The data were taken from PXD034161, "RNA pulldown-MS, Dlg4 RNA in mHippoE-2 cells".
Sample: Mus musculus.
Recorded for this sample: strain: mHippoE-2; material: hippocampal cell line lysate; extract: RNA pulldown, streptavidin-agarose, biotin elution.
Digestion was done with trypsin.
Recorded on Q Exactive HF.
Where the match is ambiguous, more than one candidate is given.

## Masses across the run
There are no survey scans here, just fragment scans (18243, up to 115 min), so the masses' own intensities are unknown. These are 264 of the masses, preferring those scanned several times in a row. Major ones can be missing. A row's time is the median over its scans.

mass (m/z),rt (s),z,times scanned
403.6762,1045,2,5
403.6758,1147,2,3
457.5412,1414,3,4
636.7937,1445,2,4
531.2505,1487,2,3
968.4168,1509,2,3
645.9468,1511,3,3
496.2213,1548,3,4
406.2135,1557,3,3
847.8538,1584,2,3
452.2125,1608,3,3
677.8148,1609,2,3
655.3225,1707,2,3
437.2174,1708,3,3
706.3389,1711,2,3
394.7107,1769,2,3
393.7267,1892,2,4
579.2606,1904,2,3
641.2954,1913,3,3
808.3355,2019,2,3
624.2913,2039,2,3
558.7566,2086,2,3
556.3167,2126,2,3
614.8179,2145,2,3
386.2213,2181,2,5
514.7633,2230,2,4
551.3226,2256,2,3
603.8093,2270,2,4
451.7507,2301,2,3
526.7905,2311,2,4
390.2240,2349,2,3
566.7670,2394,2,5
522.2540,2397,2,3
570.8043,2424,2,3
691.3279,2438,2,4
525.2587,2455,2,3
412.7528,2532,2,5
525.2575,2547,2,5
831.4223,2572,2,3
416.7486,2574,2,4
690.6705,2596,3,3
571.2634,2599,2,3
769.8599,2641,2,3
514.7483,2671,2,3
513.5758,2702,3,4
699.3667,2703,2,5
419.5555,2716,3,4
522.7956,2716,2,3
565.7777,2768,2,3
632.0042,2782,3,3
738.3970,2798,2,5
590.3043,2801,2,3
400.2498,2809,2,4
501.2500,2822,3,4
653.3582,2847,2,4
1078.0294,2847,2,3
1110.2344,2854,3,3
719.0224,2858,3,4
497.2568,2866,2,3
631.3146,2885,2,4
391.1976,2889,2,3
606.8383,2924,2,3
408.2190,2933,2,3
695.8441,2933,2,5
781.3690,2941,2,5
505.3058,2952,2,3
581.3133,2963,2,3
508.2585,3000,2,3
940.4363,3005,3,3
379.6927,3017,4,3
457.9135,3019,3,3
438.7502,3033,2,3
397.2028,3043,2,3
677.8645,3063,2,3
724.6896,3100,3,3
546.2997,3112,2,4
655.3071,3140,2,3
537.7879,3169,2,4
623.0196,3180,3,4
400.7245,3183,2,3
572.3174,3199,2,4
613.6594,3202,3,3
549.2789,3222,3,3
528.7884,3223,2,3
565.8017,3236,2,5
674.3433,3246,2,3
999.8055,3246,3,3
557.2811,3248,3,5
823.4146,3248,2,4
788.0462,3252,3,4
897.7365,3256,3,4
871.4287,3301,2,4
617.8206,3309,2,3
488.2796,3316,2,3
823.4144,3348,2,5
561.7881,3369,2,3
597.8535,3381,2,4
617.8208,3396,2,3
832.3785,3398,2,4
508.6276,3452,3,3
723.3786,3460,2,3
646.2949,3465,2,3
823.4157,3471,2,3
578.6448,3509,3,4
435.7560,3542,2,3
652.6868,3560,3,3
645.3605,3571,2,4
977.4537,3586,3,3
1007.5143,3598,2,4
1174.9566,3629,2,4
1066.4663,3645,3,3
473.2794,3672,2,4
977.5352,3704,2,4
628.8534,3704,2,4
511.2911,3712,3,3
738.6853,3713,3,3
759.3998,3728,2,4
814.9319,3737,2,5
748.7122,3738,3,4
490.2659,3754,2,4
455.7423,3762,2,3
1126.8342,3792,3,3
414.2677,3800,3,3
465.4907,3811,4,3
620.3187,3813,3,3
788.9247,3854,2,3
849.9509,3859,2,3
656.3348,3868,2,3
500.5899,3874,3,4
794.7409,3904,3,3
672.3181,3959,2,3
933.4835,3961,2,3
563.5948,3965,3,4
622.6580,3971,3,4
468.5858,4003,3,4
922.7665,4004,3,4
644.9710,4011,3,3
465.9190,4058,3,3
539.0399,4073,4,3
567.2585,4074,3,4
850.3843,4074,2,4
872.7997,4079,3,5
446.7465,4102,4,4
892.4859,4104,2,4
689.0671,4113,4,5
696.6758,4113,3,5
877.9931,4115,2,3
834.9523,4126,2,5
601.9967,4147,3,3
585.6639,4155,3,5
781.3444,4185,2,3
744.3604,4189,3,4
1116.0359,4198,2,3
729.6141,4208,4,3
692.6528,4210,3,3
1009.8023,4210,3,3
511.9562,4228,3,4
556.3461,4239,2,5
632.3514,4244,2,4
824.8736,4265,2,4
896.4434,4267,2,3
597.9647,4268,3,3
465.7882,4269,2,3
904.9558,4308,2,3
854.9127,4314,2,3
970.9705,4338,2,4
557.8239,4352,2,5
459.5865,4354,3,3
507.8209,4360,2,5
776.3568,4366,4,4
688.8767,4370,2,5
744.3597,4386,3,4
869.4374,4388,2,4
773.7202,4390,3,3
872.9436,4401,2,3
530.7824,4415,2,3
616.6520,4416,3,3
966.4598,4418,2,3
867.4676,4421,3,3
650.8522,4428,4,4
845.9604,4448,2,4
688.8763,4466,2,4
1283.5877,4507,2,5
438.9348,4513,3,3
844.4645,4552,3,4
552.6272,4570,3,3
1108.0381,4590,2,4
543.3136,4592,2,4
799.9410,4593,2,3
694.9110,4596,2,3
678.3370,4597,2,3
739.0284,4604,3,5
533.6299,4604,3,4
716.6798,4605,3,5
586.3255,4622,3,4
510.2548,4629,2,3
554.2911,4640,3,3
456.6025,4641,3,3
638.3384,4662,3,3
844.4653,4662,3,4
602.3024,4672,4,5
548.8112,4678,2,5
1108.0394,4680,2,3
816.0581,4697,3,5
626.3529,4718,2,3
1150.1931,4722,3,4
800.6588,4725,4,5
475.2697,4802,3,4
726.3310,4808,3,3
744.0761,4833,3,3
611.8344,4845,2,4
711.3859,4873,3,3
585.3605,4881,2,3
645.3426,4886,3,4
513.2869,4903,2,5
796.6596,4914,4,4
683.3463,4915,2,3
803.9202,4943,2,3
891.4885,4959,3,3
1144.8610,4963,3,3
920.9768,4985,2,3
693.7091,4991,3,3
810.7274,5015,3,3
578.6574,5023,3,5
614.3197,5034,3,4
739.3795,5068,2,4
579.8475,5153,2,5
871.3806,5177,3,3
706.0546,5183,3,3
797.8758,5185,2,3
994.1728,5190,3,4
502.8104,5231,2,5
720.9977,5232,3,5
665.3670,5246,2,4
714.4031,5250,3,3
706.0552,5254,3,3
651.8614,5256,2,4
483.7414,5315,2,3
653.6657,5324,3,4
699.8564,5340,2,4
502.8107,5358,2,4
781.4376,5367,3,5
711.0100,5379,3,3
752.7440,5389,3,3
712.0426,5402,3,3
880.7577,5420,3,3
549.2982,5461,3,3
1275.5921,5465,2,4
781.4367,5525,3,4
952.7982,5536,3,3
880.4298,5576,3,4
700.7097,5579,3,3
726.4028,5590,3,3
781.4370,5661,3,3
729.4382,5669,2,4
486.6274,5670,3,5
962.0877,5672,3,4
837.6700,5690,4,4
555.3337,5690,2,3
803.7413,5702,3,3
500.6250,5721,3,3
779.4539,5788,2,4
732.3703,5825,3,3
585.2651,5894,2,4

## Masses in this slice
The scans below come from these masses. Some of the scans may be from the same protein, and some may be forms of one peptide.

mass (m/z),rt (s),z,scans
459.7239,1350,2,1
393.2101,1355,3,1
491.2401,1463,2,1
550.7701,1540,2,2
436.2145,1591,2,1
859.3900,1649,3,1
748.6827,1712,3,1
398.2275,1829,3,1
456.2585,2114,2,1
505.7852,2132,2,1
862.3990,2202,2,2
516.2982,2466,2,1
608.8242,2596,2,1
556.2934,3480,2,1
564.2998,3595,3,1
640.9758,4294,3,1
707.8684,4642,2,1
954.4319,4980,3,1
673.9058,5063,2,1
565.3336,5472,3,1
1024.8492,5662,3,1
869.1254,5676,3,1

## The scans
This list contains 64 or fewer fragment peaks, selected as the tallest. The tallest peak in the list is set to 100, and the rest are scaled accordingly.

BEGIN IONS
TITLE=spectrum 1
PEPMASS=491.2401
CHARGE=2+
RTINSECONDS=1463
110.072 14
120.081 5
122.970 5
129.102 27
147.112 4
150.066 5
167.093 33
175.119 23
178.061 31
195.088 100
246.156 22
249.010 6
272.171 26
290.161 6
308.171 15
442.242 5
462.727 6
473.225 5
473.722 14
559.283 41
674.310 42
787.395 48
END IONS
Fragment ions:
175.12  y1 +R
246.16  y2 +A
559.28  y5 +SPE
674.31  y6 +D
787.40  y7 +L
462.73  y8^2 +H
195.09  b2 +GH
308.17  b3 +L
290.16  b3-18
167.09  a2
110.07  immonium H
Rank 1: GHLDSPEAR, high

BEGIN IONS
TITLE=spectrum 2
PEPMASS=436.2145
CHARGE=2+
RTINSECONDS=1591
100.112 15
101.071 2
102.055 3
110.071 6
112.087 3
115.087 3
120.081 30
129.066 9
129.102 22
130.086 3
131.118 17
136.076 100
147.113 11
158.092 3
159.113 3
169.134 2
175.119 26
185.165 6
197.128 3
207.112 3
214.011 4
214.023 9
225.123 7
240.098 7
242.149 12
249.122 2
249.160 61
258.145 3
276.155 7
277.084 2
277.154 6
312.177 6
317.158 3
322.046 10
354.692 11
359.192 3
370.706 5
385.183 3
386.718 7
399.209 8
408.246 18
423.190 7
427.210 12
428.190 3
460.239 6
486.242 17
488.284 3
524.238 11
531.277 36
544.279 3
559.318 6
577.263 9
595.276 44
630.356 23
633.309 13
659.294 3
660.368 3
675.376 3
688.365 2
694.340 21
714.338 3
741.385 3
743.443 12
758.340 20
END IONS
Fragment ions:
147.11  y1 +K
276.16  y2 +E
423.19  y3 +M[Oxidation]
524.24  y4 +T
595.28  y5 +A
758.34  y6 +Y
277.15  b2 +LY
129.10  y1-18
130.09  y1-17
258.15  y2-18
359.19  y3-64
460.24  y4-64
531.28  y5-64
577.26  y5-18
694.34  y6-64
249.16  a2
427.21  precursor-18^2
277.08  internal-M[Oxidation]E
102.06  immonium E
136.08  immonium Y
Rank 1: LYATM[Oxidation]EK, high

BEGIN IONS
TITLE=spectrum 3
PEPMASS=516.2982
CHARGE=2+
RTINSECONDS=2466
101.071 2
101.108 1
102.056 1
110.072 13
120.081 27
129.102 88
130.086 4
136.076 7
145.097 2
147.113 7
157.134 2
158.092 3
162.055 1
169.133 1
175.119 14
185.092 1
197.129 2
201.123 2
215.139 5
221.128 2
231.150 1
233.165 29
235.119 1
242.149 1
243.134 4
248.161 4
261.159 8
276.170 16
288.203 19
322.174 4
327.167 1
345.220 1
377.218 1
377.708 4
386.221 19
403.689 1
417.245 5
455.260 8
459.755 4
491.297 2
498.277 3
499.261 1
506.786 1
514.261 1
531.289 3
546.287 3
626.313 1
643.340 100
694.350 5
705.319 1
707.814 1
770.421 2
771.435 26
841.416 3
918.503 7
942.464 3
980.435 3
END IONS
Fragment ions:
175.12  y1 +R
288.20  y2 +L
417.25  y3 +E
546.29  y4 +E
643.34  y5 +P
322.17  y5^2
771.44  y6 +K
386.22  y6^2
918.50  y7 +F
459.76  y7^2
261.16  b2 +IF
158.09  y1-17
626.31  y5-17
377.22  y6-18^2
377.71  y6-17^2
233.17  a2
215.14  internal-EL-28
243.13  internal-EL
276.17  internal-FK
101.11  immonium K
102.06  immonium E
120.08  immonium F
Rank 1: IFKPEELR, high

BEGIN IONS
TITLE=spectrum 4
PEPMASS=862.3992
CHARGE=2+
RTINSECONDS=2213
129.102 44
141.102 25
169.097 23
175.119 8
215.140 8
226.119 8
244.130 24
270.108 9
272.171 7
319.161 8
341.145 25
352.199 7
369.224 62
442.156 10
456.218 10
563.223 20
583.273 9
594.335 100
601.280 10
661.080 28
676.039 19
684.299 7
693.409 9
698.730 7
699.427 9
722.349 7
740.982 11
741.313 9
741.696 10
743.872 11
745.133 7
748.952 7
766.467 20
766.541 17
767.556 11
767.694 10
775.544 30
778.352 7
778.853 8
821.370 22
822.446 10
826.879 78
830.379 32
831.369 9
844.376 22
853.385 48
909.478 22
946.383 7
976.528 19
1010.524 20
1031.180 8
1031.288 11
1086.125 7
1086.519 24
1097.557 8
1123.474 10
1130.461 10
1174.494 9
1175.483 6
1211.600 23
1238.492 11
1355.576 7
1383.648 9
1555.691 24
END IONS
Fragment ions:
175.12  y1 +R
272.17  y2 +P
369.22  y3 +P
594.34  y5 +PQ
693.41  y6 +V
822.45  y7 +E
909.48  y8 +S
1010.52  y9 +T
1097.56  y10 +S
1211.60  y12 +GG
1383.65  y14 +GD
1555.69  y16 +GN[Deamidated]
778.35  y16^2
826.88  y17^2 +P
169.10  b2 +AP
226.12  b3 +G
341.15  b4 +N[Deamidated]
1130.46  b13
1355.58  b15 +PQ
352.20  y3-17
141.10  a2
853.39  precursor-18^2
270.11  internal-PGN[Deamidated]
442.16  internal-PGN[Deamidated]GD
778.85  y16^2 13C
Rank 1: APGN[Deamidated]GDGGSTSEVPQPPR, high

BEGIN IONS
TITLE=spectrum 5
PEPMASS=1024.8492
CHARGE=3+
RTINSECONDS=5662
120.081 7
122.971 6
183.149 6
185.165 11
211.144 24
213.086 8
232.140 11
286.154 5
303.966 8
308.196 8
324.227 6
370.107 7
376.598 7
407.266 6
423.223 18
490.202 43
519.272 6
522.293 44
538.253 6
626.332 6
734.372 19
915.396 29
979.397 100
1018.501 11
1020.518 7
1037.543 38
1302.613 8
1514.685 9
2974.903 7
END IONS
Fragment ions:
232.14  y2 +GR
979.40  y8
490.20  y8^2
1302.61  y11 +PLI
1514.69  y13 +PD
1018.50  y18^2
626.33  b6
1037.54  b10
915.40  y8-64
1020.52  b10-17
183.15  internal-LP-28
211.14  internal-LP
213.09  internal-DP
308.20  internal-LPP
324.23  internal-PLI
407.27  internal-PPIV
423.22  internal-PDPL
522.29  internal-PPIVD
Rank 1: LIAC[Carbamidomethyl]PAPNSLPPIVDPDPLIPC[Carbamidomethyl]DLM[Oxidation]DGR, low

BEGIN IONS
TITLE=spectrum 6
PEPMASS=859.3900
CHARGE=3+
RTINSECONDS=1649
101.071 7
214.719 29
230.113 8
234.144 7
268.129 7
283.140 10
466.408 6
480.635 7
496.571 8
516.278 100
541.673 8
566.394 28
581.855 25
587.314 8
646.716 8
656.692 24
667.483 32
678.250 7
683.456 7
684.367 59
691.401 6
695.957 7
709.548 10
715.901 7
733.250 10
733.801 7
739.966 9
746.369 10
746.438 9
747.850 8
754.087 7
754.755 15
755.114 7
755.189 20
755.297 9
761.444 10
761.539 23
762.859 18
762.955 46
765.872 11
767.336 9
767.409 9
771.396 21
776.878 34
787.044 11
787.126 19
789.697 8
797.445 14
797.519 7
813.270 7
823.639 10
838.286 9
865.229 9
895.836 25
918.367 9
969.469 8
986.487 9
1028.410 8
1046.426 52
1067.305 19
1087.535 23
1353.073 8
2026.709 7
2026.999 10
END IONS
Fragment ions:
234.14  y2 +SK
516.28  y5 +PGQ
587.31  y6 +A
684.37  y7 +P
771.40  y8 +S
986.49  y10 +QS
1087.54  y11 +T
765.87  y16^2
918.37  b8
1046.43  b9 +Q
969.47  y10-17
1028.41  b9-18
283.14  internal-PGQ
101.07  immonium Q
Rank 1: TDGKEEEEQPSTSATQSSPAPGQSK, fairly high

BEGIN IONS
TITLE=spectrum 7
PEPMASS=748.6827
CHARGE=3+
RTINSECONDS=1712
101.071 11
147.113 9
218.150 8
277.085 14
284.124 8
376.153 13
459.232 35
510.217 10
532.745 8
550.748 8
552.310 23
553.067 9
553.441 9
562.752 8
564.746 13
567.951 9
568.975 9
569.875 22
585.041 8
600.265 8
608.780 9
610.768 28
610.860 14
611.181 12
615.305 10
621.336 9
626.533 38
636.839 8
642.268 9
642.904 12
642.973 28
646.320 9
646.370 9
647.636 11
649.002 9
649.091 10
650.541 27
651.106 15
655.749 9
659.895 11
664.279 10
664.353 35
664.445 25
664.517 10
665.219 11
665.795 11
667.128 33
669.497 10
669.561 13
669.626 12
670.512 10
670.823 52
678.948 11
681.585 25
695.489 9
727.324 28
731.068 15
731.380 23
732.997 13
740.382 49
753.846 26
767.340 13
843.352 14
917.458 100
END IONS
Fragment ions:
147.11  y1 +K
218.15  y2 +A
917.46  y8
459.23  y8^2
277.09  b2 +M[Oxidation]E
376.15  b3 +V
564.75  b10^2
600.27  b11^2 +A
101.07  immonium Q
Rank 1: M[Oxidation]EVDKPEPADAQPEDTKEAK, fairly high

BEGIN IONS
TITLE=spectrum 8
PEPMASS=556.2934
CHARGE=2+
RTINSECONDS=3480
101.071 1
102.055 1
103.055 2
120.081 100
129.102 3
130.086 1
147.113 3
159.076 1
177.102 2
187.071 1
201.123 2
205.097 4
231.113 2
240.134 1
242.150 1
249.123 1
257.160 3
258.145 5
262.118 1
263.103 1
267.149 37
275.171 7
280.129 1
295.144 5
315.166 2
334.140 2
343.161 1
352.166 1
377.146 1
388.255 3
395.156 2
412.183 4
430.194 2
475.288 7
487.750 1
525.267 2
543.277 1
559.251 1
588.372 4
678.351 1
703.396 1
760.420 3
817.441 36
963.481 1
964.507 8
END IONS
Fragment ions:
147.11  y1 +K
760.42  y7
817.44  y8 +G
964.51  y9 +F
295.14  b2 +FF
352.17  b3 +G
129.10  y1-18
130.09  y1-17
267.15  a2
177.10  internal-FG-28
205.10  internal-FG
120.08  immonium F
Rank 1: FFGDNGLTLK, fairly high

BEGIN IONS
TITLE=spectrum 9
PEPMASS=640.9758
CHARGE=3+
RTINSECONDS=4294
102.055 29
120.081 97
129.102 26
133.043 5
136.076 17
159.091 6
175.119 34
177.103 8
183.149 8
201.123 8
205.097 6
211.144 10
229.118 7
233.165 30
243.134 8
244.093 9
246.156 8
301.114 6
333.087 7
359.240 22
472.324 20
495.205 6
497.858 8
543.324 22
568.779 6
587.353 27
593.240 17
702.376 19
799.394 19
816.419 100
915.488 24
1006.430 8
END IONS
Fragment ions:
175.12  y1 +R
246.16  y2 +A
359.24  y3 +L
472.32  y4 +I
587.35  y5 +D
702.38  y6 +D
816.42  y7 +N
915.49  y8 +V
593.24  b5
1006.43  b9
799.39  y7-17
233.17  a2
201.12  internal-DL-28
229.12  internal-DL
244.09  internal-NE
301.11  internal-GNE
333.09  internal-C[Carbamidomethyl]GD
102.06  immonium E
120.08  immonium F
133.04  immonium C(cam)
Rank 1: IFC[Carbamidomethyl]GDLGNEVNDDILAR, high

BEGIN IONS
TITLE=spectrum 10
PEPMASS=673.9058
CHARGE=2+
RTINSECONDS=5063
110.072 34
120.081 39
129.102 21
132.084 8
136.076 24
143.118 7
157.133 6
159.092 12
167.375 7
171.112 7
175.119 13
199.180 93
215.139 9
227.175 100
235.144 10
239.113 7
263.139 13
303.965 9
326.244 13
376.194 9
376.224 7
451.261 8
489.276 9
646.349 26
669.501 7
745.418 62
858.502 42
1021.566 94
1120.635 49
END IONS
Fragment ions:
175.12  y1 +R
646.35  y5
745.42  y6 +V
858.50  y7 +L
1021.57  y8 +Y
1120.64  y9 +V
227.18  b2 +IL
326.24  b3 +V
199.18  a2
215.14  internal-IT
235.14  internal-VY-28
263.14  internal-VY
376.22  internal-LVY
136.08  immonium Y
Rank 1: ILVYLVQEITR, high

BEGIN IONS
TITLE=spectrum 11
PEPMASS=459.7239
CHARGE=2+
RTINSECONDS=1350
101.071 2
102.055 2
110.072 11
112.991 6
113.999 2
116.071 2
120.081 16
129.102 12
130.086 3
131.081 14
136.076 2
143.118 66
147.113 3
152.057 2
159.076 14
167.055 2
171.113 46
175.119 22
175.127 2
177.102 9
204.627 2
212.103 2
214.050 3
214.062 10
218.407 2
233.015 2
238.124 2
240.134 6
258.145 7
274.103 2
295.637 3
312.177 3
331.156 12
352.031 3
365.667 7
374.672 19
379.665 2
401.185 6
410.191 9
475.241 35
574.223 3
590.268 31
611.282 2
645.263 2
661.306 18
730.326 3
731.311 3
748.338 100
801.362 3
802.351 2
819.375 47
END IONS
Fragment ions:
175.12  y1 +R
312.18  y2 +H
475.24  y3 +Y
590.27  y4 +D
295.64  y4^2
661.31  y5 +A
331.16  y5^2
748.34  y6 +S
374.67  y6^2
819.38  y7 +A
410.19  y7^2
171.11  b2 +VA
258.15  b3 +S
730.33  y6-18
731.31  y6-17
365.67  y6-18^2
801.36  y7-18
802.35  y7-17
401.19  y7-18^2
240.13  b3-18
143.12  a2
131.08  internal-AS-28
159.08  internal-AS
274.10  internal-SAD
110.07  immonium H
136.08  immonium Y
Rank 1: VASADYHR, high

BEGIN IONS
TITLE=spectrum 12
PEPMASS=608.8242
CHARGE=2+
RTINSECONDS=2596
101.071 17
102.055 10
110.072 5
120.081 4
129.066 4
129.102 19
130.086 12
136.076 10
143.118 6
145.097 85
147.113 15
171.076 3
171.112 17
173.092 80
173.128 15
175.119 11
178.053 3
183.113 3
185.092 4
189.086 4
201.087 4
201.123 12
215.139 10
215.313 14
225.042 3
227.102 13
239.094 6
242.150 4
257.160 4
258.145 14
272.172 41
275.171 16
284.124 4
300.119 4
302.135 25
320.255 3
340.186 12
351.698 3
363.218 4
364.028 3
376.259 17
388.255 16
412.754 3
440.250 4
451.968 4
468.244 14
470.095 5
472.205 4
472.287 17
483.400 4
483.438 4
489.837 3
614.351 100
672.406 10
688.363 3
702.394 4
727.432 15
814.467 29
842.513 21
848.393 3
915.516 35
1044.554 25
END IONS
Fragment ions:
147.11  y1 +K
275.17  y2 +Q
388.26  y3 +I
614.35  y5 +PE
727.43  y6 +L
814.47  y7 +S
915.52  y8 +T
1044.55  y9 +E
173.09  b2 +TA
302.14  b3 +E
129.10  y1-18
130.09  y1-17
257.16  y2-18
258.15  y2-17
284.12  b3-18
472.21  b5-18
145.10  a2
171.08  internal-TS-18
173.13  internal-SL-28
183.11  internal-SL-18
189.09  internal-TS
201.09  internal-AE
201.12  internal-SL
227.10  internal-PE
242.15  internal-IQ
340.19  internal-LPE
468.24  internal-PEIQ
101.07  immonium Q
102.06  immonium E
Rank 1: TAETSLPEIQK, high

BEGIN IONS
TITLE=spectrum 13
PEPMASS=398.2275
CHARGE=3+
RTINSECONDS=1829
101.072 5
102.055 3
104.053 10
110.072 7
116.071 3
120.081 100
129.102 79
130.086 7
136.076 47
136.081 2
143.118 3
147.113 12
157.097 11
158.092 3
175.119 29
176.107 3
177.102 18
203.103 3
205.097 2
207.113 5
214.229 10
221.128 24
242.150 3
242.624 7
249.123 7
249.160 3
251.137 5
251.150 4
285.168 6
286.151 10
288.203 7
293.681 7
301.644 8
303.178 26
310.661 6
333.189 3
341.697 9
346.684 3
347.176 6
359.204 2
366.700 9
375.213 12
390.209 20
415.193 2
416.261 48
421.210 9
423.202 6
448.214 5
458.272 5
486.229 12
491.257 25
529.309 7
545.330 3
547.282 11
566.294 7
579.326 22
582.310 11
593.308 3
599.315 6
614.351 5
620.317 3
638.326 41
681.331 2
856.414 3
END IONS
Fragment ions:
175.12  y1 +R
303.18  y2 +Q
416.26  y3 +L
579.33  y4 +Y
129.10  b2^2 +KK
251.14  b4^2 +ED
614.35  b5 +L
158.09  y1-17
285.17  y2-18
286.15  y2-17
242.62  b4-17^2
101.07  immonium Q
102.06  immonium E
136.08  immonium Y
Rank 1: KKEDLYLQR, high

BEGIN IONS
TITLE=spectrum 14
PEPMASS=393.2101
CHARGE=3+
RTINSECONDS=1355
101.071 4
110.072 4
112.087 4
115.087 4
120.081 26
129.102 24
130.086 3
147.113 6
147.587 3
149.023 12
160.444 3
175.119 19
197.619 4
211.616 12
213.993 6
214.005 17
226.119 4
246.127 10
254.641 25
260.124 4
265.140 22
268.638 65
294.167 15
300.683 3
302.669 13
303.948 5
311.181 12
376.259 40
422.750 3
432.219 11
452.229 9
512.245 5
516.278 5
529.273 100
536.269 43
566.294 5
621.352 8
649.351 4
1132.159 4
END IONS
Fragment ions:
175.12  y1 +R
432.22  y3 +QE
529.27  y4 +P
265.14  y4^2
294.17  b2 +RH
147.59  b2^2
211.62  b3^2 +Q
536.27  b4 +N
268.64  b4^2
649.35  b5 +L
512.25  y4-17
260.12  b4-17^2
226.12  internal-PQ
101.07  immonium Q
110.07  immonium H
112.09  immonium R-17
Rank 1: RHQNLPQER, high

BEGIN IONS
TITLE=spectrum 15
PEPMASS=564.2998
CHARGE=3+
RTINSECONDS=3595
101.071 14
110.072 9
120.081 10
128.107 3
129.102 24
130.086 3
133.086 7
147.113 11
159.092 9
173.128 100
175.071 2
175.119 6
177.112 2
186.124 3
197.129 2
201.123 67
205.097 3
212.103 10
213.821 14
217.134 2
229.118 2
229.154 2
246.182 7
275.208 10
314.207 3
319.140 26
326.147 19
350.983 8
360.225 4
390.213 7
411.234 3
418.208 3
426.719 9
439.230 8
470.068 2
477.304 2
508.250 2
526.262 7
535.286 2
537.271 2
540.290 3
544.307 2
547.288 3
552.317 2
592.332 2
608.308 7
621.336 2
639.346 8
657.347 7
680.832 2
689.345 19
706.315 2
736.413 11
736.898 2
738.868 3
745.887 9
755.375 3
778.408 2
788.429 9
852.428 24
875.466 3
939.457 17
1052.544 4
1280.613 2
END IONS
Fragment ions:
147.11  y1 +K
275.21  y2 +K
537.27  y4 +M[Oxidation]D
608.31  y5 +A
755.38  y6 +F
852.43  y7 +P
426.72  y7^2
939.46  y8 +S
1052.54  y9 +L
689.35  y12^2 +PNN
745.89  y13^2 +L
201.12  b2 +TV
314.21  b3 +L
639.35  b6 +PNN
129.10  y1-18
130.09  y1-17
544.31  y5-64
788.43  y7-64
418.21  y7-17^2
875.47  y8-64
657.35  y12-64^2
680.83  y12-17^2
621.34  b6-18
173.13  a2
212.10  internal-PN
326.15  internal-PNN
439.23  internal-LPNN
526.26  internal-PNNLS
120.08  immonium F
Rank 1: TVLPNNLSPFAM[Oxidation]DKK, high

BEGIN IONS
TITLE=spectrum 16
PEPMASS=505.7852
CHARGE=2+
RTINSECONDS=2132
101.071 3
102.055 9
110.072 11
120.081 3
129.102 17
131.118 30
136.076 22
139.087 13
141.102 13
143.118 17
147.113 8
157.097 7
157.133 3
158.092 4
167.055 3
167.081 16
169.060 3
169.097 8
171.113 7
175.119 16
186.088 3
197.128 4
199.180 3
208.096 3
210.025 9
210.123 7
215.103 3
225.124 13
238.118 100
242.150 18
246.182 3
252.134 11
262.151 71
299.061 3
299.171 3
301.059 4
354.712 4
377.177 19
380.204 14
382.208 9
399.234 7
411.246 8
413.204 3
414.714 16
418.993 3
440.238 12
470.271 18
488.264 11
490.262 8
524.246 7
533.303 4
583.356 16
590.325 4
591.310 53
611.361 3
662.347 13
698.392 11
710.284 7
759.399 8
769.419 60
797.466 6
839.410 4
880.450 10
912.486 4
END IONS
Fragment ions:
147.11  y1 +K
246.18  y2 +V
470.27  y4 +SH
583.36  y5 +I
769.42  y7 +GE
242.15  b2 +LQ
299.17  b3 +G
129.10  y1-18
880.45  y8-17
440.24  y8-18^2
225.12  b2-17
101.07  immonium Q
102.06  immonium E
110.07  immonium H
Rank 1: LQGEISHVK, high

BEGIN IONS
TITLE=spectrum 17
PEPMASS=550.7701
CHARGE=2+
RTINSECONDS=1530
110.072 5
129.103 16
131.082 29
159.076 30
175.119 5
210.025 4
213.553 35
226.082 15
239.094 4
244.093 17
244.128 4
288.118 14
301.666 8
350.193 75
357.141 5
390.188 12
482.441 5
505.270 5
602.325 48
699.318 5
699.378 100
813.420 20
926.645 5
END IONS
Fragment ions:
175.12  y1 +R
505.27  y5
602.33  y6 +P
301.67  y6^2
699.38  y7 +P
350.19  y7^2
813.42  y8 +N
159.08  b2 +SA
288.12  b3 +E
131.08  a2
226.08  internal-EN-18
244.09  internal-EN
244.13  internal-GSV
Rank 1: SAENPPSGSVR, high

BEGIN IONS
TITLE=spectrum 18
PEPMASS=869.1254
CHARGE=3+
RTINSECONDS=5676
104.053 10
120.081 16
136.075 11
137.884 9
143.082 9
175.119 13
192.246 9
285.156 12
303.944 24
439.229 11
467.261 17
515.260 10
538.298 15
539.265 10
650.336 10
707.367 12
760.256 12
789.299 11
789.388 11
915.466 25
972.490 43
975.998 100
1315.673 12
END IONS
Fragment ions:
175.12  y1 +R
515.26  y5
915.47  y9
972.49  y10 +G
1315.67  y13 +PFV
976.00  y20^2
143.08  b2 +AA
285.16  b4 +AA
439.23  b6-18
538.30  b7-18
539.27  internal-PPMVGG
104.05  immonium M
120.08  immonium F
Rank 1: AAAAATVVPPMVGGPPFVGPVGFGPADR, fairly high

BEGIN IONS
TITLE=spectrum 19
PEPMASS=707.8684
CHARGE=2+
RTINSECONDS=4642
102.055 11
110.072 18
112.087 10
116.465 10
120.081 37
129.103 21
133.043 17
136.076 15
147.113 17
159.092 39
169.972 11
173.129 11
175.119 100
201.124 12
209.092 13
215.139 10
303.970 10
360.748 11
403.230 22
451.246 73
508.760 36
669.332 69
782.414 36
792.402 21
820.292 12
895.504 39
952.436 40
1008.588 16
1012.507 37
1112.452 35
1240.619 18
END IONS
Fragment ions: none made
Rank 1: unknown

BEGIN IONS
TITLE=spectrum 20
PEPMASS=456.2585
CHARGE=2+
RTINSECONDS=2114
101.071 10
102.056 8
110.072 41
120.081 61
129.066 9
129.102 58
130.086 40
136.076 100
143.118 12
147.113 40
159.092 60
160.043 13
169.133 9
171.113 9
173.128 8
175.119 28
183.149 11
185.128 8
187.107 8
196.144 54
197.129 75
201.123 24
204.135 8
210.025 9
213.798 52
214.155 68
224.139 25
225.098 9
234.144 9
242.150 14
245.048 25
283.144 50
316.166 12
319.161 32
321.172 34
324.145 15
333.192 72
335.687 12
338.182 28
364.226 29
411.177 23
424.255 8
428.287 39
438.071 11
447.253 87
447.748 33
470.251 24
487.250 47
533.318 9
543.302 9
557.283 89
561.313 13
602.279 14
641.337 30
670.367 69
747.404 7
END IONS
Fragment ions:
147.11  y1 +K
333.19  y2 +W
470.25  y3 +H
557.28  y4 +S
670.37  y5 +I
335.69  y5^2
242.15  b2 +QI
129.10  y1-18
130.09  y1-17
316.17  y2-17
224.14  b2-18
424.26  b4-18
561.31  b5-18
101.07  a1
214.16  a2
447.25  precursor-18^2
447.75  precursor-17^2
173.13  internal-IS-28
201.12  internal-IS
225.10  internal-SH
324.15  internal-HW
338.18  internal-ISH
411.18  internal-SHW
110.07  immonium H
159.09  immonium W
Rank 1: QIISHWK, high

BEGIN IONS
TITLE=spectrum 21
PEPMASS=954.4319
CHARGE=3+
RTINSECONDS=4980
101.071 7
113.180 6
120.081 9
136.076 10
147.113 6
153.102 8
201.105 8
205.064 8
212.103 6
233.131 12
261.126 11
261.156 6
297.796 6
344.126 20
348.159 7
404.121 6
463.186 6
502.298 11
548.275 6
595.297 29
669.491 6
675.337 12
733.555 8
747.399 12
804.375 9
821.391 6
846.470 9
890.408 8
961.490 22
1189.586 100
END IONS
Fragment ions: none made
Rank 1: unassigned

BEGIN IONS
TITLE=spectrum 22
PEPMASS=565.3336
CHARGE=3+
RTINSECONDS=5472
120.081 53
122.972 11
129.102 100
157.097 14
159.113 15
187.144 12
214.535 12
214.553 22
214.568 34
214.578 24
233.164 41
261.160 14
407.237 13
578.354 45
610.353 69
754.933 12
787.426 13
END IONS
Fragment ions:
261.16  y2 +NK
407.24  y8^2
610.35  b6
129.10  y1-18
Rank 1: KEPVVGGTLSPLALANK, low

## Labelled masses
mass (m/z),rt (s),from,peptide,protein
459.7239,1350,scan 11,VASADYHR,Morf4l2
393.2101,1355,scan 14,RHQNLPQER,Mov10
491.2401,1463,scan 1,GHLDSPEAR,Rbm42
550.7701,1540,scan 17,SAENPPSGSVR,Morf4l2
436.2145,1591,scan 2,LYATM[Oxidation]EK,Ep300 (or a close relative)
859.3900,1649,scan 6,TDGKEEEEQPSTSATQSSPAPGQSK,Ep300
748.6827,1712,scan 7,M[Oxidation]EVDKPEPADAQPEDTKEAK,Ep300
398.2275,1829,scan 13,KKEDLYLQR,Smc4
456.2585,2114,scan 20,QIISHWK,Ep300 (or a close relative)
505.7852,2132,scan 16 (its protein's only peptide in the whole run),LQGEISHVK,"Krt2 (or a close relative), a contaminant (rests on one peptide)"
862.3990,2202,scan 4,APGN[Deamidated]GDGGSTSEVPQPPR,Morf4l2
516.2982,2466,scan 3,IFKPEELR,Ep300 (or a close relative)
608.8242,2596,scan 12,TAETSLPEIQK,Smc4
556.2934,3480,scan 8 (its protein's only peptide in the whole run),FFGDNGLTLK,Slc35f3 (rests on one peptide)
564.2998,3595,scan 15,TVLPNNLSPFAM[Oxidation]DKK,Ep300
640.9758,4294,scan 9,IFC[Carbamidomethyl]GDLGNEVNDDILAR,Rbm42
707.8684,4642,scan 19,unlabelled,-
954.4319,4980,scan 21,unlabelled,-
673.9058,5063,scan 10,ILVYLVQEITR,Atp6v0a2
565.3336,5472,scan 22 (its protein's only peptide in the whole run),KEPVVGGTLSPLALANK (uncertain),"Per1, if the peptide is right (rests on one peptide)"
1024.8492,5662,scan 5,LIAC[Carbamidomethyl]PAPNSLPPIVDPDPLIPC[Carbamidomethyl]DLM[Oxidation]DGR (uncertain),"Ep300, if the peptide is right"
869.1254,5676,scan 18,AAAAATVVPPMVGGPPFVGPVGFGPADR,Rbm42

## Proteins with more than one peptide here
- Scans 1, 9 and 18: 3 peptides of RNA-binding protein 42 (Rbm42, Q91V81). These scans cover residues 101-137 and 381-397 of its 478 residues.
- Scans 2, 3, 6, 7, 15 and 20: 6 peptides of Histone acetyltransferase p300 (Ep300, B2RWS6). These scans cover residues 279-293, 399-405, 981-1000, 1020-1044, 1047-1054 and 1583-1589 of its 2412 residues. 3 of the peptides could also come from a close relative. Scan 5 may belong here too.
- Scans 4, 11 and 17: 3 peptides of Mortality factor 4-like protein 2 (Morf4l2, Q9R0Q4). These scans cover residues 63-73, 82-99 and 278-285 of its 288 residues.
- Scans 12 and 13: 2 peptides of Structural maintenance of chromosomes protein 4 (Smc4, Q8CG47). These scans cover residues 976-986 and 1096-1104 of its 1286 residues.